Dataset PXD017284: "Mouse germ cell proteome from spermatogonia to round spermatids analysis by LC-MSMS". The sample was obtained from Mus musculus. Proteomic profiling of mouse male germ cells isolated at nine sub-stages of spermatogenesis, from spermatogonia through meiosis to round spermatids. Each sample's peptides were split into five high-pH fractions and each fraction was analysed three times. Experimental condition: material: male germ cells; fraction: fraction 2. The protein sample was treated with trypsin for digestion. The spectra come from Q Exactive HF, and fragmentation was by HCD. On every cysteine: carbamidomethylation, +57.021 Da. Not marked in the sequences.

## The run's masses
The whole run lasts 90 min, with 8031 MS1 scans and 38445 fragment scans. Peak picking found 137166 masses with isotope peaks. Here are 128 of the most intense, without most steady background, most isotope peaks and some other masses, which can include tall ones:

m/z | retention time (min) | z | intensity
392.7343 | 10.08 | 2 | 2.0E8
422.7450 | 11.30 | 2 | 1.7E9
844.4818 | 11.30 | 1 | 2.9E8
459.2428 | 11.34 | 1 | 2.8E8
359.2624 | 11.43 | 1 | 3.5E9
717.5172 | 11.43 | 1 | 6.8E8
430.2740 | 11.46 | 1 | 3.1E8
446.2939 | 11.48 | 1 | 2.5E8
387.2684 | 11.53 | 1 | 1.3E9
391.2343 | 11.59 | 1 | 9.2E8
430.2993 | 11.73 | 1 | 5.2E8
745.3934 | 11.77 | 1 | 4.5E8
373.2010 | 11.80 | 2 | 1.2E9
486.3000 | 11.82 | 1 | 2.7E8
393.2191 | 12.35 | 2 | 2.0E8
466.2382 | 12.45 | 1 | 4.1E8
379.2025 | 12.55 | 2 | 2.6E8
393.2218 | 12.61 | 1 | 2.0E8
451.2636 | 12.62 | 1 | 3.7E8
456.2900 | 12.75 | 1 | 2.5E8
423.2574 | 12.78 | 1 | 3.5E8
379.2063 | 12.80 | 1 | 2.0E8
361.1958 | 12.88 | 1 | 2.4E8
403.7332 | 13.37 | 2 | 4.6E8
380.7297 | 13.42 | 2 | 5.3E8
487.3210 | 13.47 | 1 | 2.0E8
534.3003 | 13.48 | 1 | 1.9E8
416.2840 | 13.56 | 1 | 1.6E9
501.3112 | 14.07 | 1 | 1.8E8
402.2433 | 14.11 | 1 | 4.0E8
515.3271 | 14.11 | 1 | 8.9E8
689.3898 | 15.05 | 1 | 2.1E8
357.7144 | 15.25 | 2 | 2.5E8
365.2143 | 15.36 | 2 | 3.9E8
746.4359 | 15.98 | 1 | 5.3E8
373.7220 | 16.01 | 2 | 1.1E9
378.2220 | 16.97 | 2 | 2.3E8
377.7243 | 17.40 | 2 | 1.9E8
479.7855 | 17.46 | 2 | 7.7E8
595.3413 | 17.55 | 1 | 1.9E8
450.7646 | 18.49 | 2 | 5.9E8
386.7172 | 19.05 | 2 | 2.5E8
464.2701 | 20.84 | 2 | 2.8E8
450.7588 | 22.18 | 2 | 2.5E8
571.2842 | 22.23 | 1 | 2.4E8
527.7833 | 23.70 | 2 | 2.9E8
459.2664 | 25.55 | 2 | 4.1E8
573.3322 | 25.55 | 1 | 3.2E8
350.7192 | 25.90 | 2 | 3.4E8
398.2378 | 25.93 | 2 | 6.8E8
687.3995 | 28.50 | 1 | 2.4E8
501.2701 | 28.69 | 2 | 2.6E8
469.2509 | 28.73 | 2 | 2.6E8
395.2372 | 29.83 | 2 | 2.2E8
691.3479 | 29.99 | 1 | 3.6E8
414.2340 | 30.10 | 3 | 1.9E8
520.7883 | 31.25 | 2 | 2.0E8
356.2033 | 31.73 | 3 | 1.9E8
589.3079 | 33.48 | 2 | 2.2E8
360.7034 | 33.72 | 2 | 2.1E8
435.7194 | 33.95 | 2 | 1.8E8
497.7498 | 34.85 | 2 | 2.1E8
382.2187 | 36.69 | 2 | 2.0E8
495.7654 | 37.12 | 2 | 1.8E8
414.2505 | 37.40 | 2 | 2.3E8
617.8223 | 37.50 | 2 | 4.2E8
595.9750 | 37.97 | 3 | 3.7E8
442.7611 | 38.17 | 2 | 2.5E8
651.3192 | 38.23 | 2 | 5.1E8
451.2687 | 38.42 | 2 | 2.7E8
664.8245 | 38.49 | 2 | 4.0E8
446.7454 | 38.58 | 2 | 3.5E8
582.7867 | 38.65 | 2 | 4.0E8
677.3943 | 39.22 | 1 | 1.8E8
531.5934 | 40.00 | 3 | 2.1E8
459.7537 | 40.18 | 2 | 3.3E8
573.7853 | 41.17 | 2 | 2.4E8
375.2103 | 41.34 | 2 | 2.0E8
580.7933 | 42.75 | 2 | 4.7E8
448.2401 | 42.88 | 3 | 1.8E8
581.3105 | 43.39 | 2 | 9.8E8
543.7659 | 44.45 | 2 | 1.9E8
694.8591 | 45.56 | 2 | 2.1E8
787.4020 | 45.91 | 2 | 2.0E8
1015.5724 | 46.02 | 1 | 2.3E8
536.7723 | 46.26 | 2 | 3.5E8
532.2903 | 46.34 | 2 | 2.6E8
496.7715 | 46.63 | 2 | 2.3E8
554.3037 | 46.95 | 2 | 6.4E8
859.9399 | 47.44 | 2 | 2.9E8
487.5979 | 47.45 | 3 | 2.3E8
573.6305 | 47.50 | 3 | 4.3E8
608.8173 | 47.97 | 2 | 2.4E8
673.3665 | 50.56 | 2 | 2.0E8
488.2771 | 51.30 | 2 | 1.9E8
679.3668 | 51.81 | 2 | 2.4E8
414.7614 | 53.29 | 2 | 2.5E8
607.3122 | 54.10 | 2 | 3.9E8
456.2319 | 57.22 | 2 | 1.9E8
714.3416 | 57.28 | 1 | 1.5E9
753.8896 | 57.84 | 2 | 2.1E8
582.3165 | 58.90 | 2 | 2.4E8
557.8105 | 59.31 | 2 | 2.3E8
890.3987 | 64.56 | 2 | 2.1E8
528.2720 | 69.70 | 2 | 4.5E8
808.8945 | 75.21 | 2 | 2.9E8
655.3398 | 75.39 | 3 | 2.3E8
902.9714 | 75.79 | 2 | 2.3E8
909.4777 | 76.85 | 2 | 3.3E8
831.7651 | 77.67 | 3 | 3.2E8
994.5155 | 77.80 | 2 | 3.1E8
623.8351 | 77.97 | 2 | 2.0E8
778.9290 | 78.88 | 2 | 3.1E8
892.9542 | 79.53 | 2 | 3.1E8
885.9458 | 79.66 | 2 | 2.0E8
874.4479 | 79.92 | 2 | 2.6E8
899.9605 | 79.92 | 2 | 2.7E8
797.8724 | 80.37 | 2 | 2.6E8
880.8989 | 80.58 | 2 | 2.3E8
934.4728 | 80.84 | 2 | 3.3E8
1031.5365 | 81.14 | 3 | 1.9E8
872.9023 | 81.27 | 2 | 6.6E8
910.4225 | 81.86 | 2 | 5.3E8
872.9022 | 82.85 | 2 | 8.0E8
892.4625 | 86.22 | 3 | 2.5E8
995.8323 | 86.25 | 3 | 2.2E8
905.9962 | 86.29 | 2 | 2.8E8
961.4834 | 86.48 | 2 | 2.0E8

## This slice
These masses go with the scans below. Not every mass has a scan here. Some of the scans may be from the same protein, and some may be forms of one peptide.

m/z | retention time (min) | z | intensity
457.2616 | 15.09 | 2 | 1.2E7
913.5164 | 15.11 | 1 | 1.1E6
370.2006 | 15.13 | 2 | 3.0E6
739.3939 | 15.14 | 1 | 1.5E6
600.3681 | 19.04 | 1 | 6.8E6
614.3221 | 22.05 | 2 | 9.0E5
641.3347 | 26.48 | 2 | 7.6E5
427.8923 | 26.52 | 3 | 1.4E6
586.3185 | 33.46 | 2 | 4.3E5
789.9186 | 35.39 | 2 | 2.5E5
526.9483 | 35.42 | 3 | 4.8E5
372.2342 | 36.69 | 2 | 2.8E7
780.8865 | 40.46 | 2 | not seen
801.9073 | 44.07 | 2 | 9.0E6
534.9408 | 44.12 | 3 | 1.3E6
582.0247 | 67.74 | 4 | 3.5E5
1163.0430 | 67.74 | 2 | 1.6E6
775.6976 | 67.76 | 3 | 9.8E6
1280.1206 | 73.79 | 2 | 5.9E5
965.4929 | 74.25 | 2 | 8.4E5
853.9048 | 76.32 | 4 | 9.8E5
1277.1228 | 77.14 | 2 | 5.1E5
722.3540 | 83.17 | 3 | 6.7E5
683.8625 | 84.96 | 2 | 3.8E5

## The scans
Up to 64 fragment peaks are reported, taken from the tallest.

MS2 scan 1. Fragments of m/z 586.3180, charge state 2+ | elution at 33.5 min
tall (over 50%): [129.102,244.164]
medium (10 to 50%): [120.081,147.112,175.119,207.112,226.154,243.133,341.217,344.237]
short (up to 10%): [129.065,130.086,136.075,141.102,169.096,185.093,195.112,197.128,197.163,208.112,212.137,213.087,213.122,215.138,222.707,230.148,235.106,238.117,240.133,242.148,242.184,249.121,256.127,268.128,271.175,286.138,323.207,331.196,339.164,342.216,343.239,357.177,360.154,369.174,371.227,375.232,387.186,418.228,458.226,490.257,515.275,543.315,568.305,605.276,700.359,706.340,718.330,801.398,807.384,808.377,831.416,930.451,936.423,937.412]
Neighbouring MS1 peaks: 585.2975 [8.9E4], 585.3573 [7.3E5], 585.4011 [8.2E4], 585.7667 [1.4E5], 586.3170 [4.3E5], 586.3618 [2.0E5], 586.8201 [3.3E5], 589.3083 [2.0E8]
Marked peaks: 147.112 y1 | 244.164 y2 | 341.217 y3 | 700.359 y6 | 801.398 y7 | 930.451 y8 | 242.184 b2 | 371.227 b3 | 831.416 b7 | 129.102 y1-H2O | 130.086 y1-NH3 | 226.154 y2-H2O | 323.207 y3-H2O | 185.093 int DP-CO | 195.112 int PP | 213.087 int DP | 360.154 int PFD | 120.081 immonium F
Best match: LKETPFDPPK
Confidence: 99%
Protein: Poly(A)-specific ribonuclease PARN (Parn, Q8VDG3)

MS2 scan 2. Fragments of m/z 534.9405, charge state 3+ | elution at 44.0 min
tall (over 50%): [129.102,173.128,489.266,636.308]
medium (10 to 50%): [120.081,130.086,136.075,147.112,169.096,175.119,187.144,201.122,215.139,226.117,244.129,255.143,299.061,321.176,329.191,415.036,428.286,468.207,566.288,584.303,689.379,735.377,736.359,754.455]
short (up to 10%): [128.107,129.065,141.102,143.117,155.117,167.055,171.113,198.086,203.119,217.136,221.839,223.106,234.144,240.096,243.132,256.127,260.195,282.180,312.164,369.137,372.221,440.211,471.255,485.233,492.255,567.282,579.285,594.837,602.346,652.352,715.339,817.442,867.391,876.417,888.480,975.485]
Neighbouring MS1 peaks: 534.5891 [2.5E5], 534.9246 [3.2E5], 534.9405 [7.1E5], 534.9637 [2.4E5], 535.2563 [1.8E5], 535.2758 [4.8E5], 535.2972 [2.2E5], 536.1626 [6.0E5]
Marked peaks: 147.112 y1 | 234.144 y2 | 321.176 y3 | 489.266 y5 | 602.346 y6 | 689.379 y7 | 817.442 y9 | 888.480 y10 | 492.255 y15+++ | 485.233 b4 | 584.303 b5 | 715.339 b6 | 129.102 y1-H2O | 130.086 y1-NH3 | 471.255 y5-H2O | 240.096 b2-NH3 | 369.137 b3-NH3 | 468.207 b4-NH3 | 566.288 b5-H2O | 567.282 b5-NH3 | 256.127 int PAS | 282.180 int LPA
Best match: QQEVVMAGASLPASSK
Confidence: 99%
Protein: Golgi resident protein GCP60 (Acbd3, Q8BMP6)

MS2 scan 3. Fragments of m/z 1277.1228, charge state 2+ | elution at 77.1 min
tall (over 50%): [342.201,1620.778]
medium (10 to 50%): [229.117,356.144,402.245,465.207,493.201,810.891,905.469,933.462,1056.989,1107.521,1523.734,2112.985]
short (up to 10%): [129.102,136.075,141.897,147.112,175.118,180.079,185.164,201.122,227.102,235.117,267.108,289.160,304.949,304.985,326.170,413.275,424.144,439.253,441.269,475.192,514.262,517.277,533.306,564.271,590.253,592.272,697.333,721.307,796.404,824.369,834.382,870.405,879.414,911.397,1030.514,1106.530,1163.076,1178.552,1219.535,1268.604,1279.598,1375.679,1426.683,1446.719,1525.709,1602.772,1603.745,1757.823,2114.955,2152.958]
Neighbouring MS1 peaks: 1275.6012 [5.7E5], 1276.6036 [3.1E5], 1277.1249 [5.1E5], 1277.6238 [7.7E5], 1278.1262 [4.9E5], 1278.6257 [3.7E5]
Marked peaks: 175.118 y1 | 289.160 y3 | 402.245 y4 | 517.277 y5 | 824.369 y7 | 911.397 y8 | 1107.521 y10 | 1178.552 y11 | 1279.598 y12 | 1426.683 y13 | 1523.734 y14 | 1620.778 y15 | 810.891 y15++ | 1757.823 y16 | 879.414 y16++ | 2112.985 y19 | 1056.989 y19++ | 1106.530 y20++ | 1163.076 y21++ | 229.117 b2 | 342.201 b3 | 441.269 b4 | 796.404 b7 | 933.462 b8 | 1030.514 b9 | 1375.679 b12 | 1446.719 b13 | 1602.772 y15-H2O | 1603.745 y15-NH3 | 870.405 y16-H2O++ | 201.122 a2 | 413.275 a4 | 905.469 a8 | 1268.604 precursor-NH3++ | 227.102 int PE | 235.117 int HP | 267.108 int EH | 326.170 int VPE | 356.144 int PEE | 439.253 int ELVP | 493.201 int PEEH | 514.262 int PPFTA | 590.253 int PEEHP
Best match: VELVPEEHPPFTAPVSFCDLGGR
Confidence: 99%
Protein: PAS domain-containing serine/threonine-protein kinase (Pask, Q8CEE6)

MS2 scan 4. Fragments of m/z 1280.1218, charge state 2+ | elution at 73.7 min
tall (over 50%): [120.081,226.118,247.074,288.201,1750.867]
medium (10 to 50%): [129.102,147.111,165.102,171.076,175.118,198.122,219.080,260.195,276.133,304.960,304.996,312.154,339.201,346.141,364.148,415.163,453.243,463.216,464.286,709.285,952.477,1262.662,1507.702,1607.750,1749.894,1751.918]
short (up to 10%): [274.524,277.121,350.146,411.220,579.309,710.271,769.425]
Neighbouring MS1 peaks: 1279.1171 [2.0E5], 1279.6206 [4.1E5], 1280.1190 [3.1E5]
Marked peaks: 147.111 y1 | 260.195 y2 | 464.286 y4 | 579.309 y5 | 952.477 y9 | 769.425 y14++ | 1749.894 y16 | 247.074 b2 | 346.141 b3 | 709.285 b6 | 129.102 y1-H2O | 415.163 b4-H2O | 219.080 a2 | 312.154 int VPD | 350.146 int PDH | 364.148 int SFE | 463.216 int VSFE | 120.081 immonium F
Best match: DMVSFEVPDHHVLVTASNDGFIK picked at isotope +2
Confidence: 90%
Protein: p21-activated protein kinase-interacting protein 1 (Pak1ip1, Q9DCE5)

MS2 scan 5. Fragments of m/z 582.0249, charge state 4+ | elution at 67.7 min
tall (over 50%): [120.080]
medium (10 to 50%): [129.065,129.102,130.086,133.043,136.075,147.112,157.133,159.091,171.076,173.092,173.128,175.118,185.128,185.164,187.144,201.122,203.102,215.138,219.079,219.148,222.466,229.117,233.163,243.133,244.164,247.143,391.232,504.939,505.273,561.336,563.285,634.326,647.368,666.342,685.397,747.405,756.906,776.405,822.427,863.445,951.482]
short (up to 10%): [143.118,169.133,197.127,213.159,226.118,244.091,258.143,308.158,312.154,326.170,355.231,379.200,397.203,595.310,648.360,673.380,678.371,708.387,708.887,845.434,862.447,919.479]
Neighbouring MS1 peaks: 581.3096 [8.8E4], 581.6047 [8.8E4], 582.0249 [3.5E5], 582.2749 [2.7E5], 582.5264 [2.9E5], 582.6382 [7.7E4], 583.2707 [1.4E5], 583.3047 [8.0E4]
Marked peaks: 147.112 y1 | 647.368 y6 | 776.405 y7 | 863.445 y8 | 247.143 b2 | 129.102 y1-H2O | 130.086 y1-NH3 | 258.143 y2-NH3 | 845.434 y8-H2O | 219.148 a2 | 120.080 immonium F | 133.043 immonium C(cam)
Best match: FVFTPHMEAECLSESTALQK
Confidence: 90%
Protein: Fatty acid synthase (Fasn, P19096)

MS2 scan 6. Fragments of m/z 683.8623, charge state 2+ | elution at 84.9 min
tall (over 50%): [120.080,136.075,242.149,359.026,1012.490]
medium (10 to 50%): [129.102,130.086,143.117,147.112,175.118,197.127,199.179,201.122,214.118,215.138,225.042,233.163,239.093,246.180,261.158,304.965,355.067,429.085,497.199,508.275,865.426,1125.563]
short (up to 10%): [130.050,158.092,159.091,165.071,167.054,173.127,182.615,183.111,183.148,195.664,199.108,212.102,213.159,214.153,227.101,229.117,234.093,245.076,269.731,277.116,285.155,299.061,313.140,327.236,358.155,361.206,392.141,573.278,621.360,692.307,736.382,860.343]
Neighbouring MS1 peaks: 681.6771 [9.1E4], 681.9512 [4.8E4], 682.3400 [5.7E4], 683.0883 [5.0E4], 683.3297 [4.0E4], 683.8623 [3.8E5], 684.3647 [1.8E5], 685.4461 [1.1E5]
Marked peaks: 147.112 y1 | 246.180 y2 | 361.206 y3 | 508.275 y4 | 621.360 y5 | 736.382 y6 | 865.426 y7 | 1012.490 y8 | 242.149 b3 | 129.102 y1-H2O | 130.086 y1-NH3 | 214.153 a3 | 392.141 int FED | 120.080 immonium F
Best match: AGILFEDIFDVK
Confidence: 99%
Protein: DNA-directed RNA polymerases I, II, and III subunit RPABC3 (Polr2h, Q923G2)

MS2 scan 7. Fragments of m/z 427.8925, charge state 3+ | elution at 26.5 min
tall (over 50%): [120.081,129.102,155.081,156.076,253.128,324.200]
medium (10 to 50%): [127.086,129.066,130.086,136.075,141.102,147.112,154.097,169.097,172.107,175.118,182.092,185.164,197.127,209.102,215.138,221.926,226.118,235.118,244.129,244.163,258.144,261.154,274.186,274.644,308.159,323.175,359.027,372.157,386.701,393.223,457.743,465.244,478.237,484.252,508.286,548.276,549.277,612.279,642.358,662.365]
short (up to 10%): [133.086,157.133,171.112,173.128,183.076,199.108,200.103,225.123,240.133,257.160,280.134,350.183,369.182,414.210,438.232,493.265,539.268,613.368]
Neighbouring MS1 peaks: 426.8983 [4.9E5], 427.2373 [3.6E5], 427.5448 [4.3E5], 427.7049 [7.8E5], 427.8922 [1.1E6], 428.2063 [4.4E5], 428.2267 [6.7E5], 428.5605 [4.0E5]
Marked peaks: 156.076 y1 | 253.128 y2 | 508.286 y5 | 323.175 y6++ | 457.743 y9++ | 493.265 y10++ | 200.103 b2 | 465.244 b5 | 235.118 y2-H2O | 484.252 y10-H2O++ | 182.092 b2-H2O | 183.076 b2-NH3 | 350.183 b4-H2O | 548.276 b6-H2O | 414.210 b9-H2O++ | 172.107 a2 | 240.133 int APA | 393.223 int HAAL | 438.232 int PAPTA | 478.237 int PTAHA | 549.277 int PTAHAA
Best match: QAPAPTAHAALPH
Confidence: 99%
Protein: Fatty acid synthase (Fasn, P19096)

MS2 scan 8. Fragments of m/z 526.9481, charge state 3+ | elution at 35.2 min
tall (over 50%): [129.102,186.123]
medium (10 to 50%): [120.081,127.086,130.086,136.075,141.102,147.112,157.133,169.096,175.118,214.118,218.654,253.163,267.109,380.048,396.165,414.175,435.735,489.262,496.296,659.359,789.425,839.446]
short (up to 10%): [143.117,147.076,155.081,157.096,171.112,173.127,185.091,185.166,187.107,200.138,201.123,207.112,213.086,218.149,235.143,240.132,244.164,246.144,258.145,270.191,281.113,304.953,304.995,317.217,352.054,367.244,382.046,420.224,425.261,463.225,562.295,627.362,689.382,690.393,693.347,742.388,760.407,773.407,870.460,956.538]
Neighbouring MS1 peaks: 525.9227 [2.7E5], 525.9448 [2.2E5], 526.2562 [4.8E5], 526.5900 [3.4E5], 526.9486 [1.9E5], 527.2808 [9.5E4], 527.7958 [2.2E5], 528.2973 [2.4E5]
Marked peaks: 175.118 y1 | 425.261 y3 | 496.296 y4 | 659.359 y5 | 760.407 y6 | 270.191 b2 | 367.244 b3 | 690.393 b6 | 253.163 b2-NH3 | 127.086 b2-NH3++ | 136.075 immonium Y
Best match: LRPPPEETYALHR
Confidence: 99%
Protein: Atypical kinase COQ8B, mitochondrial (Coq8b, Q566J8)

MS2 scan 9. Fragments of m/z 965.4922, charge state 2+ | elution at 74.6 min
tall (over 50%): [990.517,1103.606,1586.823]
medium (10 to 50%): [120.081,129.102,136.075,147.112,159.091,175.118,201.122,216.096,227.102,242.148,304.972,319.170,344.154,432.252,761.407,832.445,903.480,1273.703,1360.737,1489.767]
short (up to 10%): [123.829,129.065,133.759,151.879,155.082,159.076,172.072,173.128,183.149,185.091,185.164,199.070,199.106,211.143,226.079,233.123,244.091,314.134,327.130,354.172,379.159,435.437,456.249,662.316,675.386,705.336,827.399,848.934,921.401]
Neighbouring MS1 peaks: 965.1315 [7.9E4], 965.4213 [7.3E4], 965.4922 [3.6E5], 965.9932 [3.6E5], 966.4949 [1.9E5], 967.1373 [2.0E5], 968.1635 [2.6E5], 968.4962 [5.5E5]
Marked peaks: 175.118 y1 | 319.170 y3 | 432.252 y4 | 761.407 y7 | 832.445 y8 | 903.480 y9 | 990.517 y10 | 1103.606 y11 | 1273.703 y13 | 1360.737 y14 | 1489.767 y15 | 1586.823 y16 | 216.096 b2 | 344.154 b3 | 827.399 b8 | 848.934 y17-H2O++ | 199.070 b2-NH3 | 327.130 b3-NH3 | 159.076 int SA | 173.128 int LS-CO | 199.106 int PE-CO | 201.122 int LS | 227.102 int PE | 314.134 int PES
Best match: TNQPESGLLSAASLEIGSR
Confidence: 99%
Protein: PAS domain-containing serine/threonine-protein kinase (Pask, Q8CEE6)

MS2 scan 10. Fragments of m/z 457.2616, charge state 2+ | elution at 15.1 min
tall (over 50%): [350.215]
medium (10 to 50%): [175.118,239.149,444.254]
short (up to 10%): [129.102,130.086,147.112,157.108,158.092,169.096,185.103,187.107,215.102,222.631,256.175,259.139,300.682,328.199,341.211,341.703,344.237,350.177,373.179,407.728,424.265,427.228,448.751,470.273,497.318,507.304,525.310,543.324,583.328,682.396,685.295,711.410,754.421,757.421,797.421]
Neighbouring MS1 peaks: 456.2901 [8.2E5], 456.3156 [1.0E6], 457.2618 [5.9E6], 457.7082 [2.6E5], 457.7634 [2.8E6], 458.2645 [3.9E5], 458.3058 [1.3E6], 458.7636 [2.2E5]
Marked peaks: 175.118 y1 | 444.254 y4 | 222.631 y4++ | 300.682 y5++ | 350.215 y6++ | 407.728 y7++ | 215.102 b2 | 470.273 b4 | 157.108 y1-H2O | 158.092 y1-NH3 | 259.139 y2-NH3 | 427.228 y4-NH3 | 583.328 y5-NH3 | 682.396 y6-NH3 | 341.211 y6-H2O++ | 341.703 y6-NH3++ | 797.421 y7-NH3 | 187.107 a2 | 448.751 precursor-NH3++ | 169.096 int PA | 256.175 int VR | 424.265 int VRPA
Best match: VDVRPATR
Confidence: 99%
Protein: Cleavage and polyadenylation specificity factor subunit 7 (Cpsf7, Q8BTV2)

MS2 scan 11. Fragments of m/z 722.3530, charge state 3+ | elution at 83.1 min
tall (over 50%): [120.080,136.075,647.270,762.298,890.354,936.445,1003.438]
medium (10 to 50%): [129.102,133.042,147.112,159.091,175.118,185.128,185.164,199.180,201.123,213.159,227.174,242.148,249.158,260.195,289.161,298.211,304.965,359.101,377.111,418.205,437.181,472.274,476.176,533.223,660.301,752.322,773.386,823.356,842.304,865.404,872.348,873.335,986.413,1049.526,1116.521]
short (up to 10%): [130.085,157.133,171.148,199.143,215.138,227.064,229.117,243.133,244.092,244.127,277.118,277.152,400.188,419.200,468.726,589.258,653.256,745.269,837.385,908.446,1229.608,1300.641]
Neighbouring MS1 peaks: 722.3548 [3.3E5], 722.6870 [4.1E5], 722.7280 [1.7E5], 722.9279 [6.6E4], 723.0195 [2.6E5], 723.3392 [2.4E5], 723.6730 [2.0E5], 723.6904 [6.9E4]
Marked peaks: 175.118 y1 | 289.161 y2 | 418.205 y3 | 533.223 y4 | 647.270 y5 | 762.298 y6 | 890.354 y7 | 1003.438 y8 | 1116.521 y9 | 1229.608 y10 | 1300.641 y11 | 277.152 b2 | 437.181 b3 | 653.256 b5 | 752.322 b6 | 865.404 b7 | 936.445 b8 | 1049.526 b9 | 400.188 y3-H2O | 745.269 y6-NH3 | 872.348 y7-H2O | 873.335 y7-NH3 | 986.413 y8-NH3 | 249.158 a2 | 908.446 a8 | 157.133 int LA-CO | 185.128 int LA | 185.164 int VL-CO | 199.180 int IL-CO | 201.123 int EV-CO | 213.159 int VL | 227.174 int IL | 229.117 int EV | 242.148 int LQ | 244.092 int QD | 298.211 int LAI | 359.101 int CSE-H2O | 377.111 int CSE | 476.176 int CSEV | 133.042 immonium C(cam) | 136.075 immonium Y
Best match: LYCSEVLAILLQDNDENR
Confidence: 99%
Protein: Beta-catenin-like protein 1 (Ctnnbl1, Q9CWL8)

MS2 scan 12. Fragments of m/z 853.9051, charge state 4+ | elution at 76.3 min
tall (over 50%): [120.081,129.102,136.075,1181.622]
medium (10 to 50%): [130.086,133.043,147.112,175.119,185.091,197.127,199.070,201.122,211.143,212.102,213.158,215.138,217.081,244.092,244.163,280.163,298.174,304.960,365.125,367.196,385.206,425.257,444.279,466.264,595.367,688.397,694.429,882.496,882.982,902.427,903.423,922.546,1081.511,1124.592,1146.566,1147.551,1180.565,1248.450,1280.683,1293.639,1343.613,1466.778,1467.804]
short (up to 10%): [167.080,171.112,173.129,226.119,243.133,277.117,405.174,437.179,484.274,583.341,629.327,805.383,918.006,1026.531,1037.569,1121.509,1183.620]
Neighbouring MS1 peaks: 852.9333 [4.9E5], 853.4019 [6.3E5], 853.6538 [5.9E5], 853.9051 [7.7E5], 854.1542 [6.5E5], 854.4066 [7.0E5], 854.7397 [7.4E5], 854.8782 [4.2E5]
Marked peaks: 175.119 y1 | 425.257 y3 | 595.367 y5 | 694.429 y6 | 922.546 y8 | 1037.569 y9 | 1124.592 y10 | 1181.622 y11 | 1280.683 y12 | 1466.778 y14 | 882.496 y17++ | 918.006 y18++ | 212.102 b4++ | 1248.450 b11 | 171.112 a2 | 280.163 int PSL-H2O | 298.174 int PSL | 385.206 int PSLS | 484.274 int PSLSV | 583.341 int PSLSVV | 133.043 immonium C(cam)
Best match: TPSHCSCTTSELSEAPSLSVVGSDLDVGILHR picked at isotope +1
Confidence: 90%
Protein: PAS domain-containing serine/threonine-protein kinase (Pask, Q8CEE6)

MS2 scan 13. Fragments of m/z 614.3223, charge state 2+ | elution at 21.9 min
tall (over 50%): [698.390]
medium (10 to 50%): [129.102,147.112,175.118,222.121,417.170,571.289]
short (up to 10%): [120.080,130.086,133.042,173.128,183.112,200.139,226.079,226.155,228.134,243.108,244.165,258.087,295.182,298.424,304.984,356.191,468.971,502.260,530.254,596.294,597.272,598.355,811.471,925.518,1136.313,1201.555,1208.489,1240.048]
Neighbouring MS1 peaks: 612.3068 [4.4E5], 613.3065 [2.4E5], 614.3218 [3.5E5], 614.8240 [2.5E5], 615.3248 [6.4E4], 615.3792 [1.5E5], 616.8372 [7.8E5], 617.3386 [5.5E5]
Marked peaks: 175.118 y1 | 698.390 y6 | 811.471 y7 | 925.518 y8 | 417.170 b4 | 530.254 b5 | 502.260 a5 | 200.139 int NI-CO | 228.134 int NI | 243.108 int QN | 356.191 int QNI
Best match: SSQNIPVQQAR
Confidence: 90%
Protein: BLOC-3 complex member HPS1 (Hps1, O08983)

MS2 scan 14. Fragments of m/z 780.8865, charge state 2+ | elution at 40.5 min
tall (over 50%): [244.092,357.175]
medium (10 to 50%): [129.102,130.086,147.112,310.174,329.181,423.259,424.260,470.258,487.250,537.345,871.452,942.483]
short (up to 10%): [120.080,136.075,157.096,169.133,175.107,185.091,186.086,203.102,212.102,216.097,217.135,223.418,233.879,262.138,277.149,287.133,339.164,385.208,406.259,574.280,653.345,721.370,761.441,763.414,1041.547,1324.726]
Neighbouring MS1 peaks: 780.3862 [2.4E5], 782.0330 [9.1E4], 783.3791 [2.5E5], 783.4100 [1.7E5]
Marked peaks: 147.112 y1 | 487.250 y4 | 574.280 y5 | 871.452 y8 | 942.483 y9 | 1041.547 y10 | 203.102 b2 | 129.102 y1-H2O | 130.086 y1-NH3 | 185.091 b2-H2O | 175.107 a2 | 287.133 int TGQ | 385.208 int PSLS
Best match: TTGQMVAPSLSPNEK picked at isotope +1
Confidence: 99%
Protein: BLOC-3 complex member HPS1 (Hps1, O08983)

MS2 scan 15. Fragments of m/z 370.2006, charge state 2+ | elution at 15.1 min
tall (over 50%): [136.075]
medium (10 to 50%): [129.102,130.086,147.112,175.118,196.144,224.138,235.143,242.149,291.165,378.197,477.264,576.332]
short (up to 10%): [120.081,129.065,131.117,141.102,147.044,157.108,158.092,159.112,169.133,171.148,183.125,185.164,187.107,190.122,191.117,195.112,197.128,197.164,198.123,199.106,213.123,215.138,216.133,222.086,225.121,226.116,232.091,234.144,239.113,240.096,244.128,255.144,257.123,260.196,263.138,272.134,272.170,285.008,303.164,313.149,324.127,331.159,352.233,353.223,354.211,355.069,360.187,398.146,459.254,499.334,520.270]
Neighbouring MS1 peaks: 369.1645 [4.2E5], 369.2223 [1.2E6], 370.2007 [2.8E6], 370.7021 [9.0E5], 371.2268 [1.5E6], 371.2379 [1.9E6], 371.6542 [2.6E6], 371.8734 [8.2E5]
Marked peaks: 147.112 y1 | 234.144 y2 | 291.165 y3 | 378.197 y4 | 477.264 y5 | 576.332 y6 | 263.138 b2 | 129.102 y1-H2O | 130.086 y1-NH3 | 216.133 y2-H2O | 360.187 y4-H2O | 459.254 y5-H2O | 235.143 a2 | 159.112 int VS-CO | 187.107 int VS | 226.116 int VSG-H2O | 232.091 int SGS | 244.128 int VSG | 331.159 int VSGS | 136.075 immonium Y
Best match: YVVSGSK
Confidence: 99%
Protein: p21-activated protein kinase-interacting protein 1 (Pak1ip1, Q9DCE5)

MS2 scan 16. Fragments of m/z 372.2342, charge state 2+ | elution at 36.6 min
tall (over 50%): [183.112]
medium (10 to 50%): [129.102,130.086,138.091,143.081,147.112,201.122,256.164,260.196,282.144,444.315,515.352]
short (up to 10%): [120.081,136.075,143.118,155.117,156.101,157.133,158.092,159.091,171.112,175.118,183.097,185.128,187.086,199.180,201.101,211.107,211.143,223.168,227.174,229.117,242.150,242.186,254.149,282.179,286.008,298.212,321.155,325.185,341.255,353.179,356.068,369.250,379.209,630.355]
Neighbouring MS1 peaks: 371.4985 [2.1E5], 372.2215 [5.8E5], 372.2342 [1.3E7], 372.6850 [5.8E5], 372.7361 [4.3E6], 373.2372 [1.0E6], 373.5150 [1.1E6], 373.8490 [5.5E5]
Marked peaks: 147.112 y1 | 260.196 y2 | 444.315 y4 | 515.352 y5 | 229.117 b2 | 129.102 y1-H2O | 130.086 y1-NH3 | 242.186 y2-H2O | 211.107 b2-H2O | 282.144 b3-H2O | 353.179 b4-H2O | 201.122 a2 | 143.081 int AA | 143.118 int VA-CO | 157.133 int AL-CO | 171.112 int VA | 185.128 int AL | 199.180 int LL-CO | 227.174 int LL | 242.150 int VAA | 256.164 int AAL | 298.212 int ALL | 369.250 int AALL
Best match: EVAALLK
Confidence: 75%
Protein: Fatty acid synthase (Fasn, P19096) (or a close relative), if the peptide is right

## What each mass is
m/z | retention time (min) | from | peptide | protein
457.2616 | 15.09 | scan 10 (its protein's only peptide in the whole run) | VDVRPATR | Cpsf7 (rests on one peptide)
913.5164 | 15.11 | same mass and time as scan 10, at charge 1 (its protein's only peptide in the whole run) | VDVRPATR | Cpsf7 (rests on one peptide)
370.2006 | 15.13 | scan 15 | YVVSGSK | Pak1ip1
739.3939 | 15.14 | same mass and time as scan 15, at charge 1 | YVVSGSK | Pak1ip1
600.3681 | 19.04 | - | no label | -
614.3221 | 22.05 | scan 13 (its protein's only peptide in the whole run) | SSQNIPVQQAR | Hps1 (rests on one peptide)
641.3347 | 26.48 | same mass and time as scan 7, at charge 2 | QAPAPTAHAALPH | Fasn
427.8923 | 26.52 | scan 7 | QAPAPTAHAALPH | Fasn
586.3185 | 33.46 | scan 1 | LKETPFDPPK | Parn
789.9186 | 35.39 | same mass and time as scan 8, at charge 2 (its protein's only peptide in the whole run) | LRPPPEETYALHR | Coq8b (rests on one peptide)
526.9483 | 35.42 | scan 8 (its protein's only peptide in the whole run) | LRPPPEETYALHR | Coq8b (rests on one peptide)
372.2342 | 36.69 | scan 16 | EVAALLK (uncertain) | Fasn (or a close relative), if the peptide is right
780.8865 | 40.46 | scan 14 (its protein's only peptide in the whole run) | TTGQMVAPSLSPNEK picked at isotope +1 | Hps1 (rests on one peptide)
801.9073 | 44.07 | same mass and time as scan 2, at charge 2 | QQEVVMAGASLPASSK | Acbd3
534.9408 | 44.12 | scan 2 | QQEVVMAGASLPASSK | Acbd3
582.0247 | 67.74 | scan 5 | FVFTPHMEAECLSESTALQK | Fasn
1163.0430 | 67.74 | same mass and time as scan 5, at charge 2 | FVFTPHMEAECLSESTALQK | Fasn
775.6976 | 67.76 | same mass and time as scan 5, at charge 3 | FVFTPHMEAECLSESTALQK | Fasn
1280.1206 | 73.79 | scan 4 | DMVSFEVPDHHVLVTASNDGFIK picked at isotope +2 | Pak1ip1
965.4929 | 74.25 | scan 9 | TNQPESGLLSAASLEIGSR | Pask
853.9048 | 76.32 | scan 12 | TPSHCSCTTSELSEAPSLSVVGSDLDVGILHR picked at isotope +1 | Pask
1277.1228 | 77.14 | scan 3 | VELVPEEHPPFTAPVSFCDLGGR | Pask
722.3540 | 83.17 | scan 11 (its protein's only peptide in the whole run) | LYCSEVLAILLQDNDENR | Ctnnbl1 (rests on one peptide)
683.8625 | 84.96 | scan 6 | AGILFEDIFDVK | Polr2h

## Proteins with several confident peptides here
- Scans 3, 9 and 12: 3 peptides of PAS domain-containing serine/threonine-protein kinase (Pask, Q8CEE6). These scans cover residues 743-765, 818-849 and 1328-1346 of its 1383 residues.
- Scans 4 and 15: 2 peptides of p21-activated protein kinase-interacting protein 1 (Pak1ip1, Q9DCE5). These scans cover residues 54-60 and 250-272 of its 382 residues.
- Scans 5 and 7: 2 peptides of Fatty acid synthase (Fasn, P19096). These scans cover residues 410-422 and 1118-1137 of its 2504 residues. Scan 16 may belong here too.
- Scans 13 and 14: 2 peptides of BLOC-3 complex member HPS1 (Hps1, O08983). These scans cover residues 269-279 and 554-568 of its 704 residues.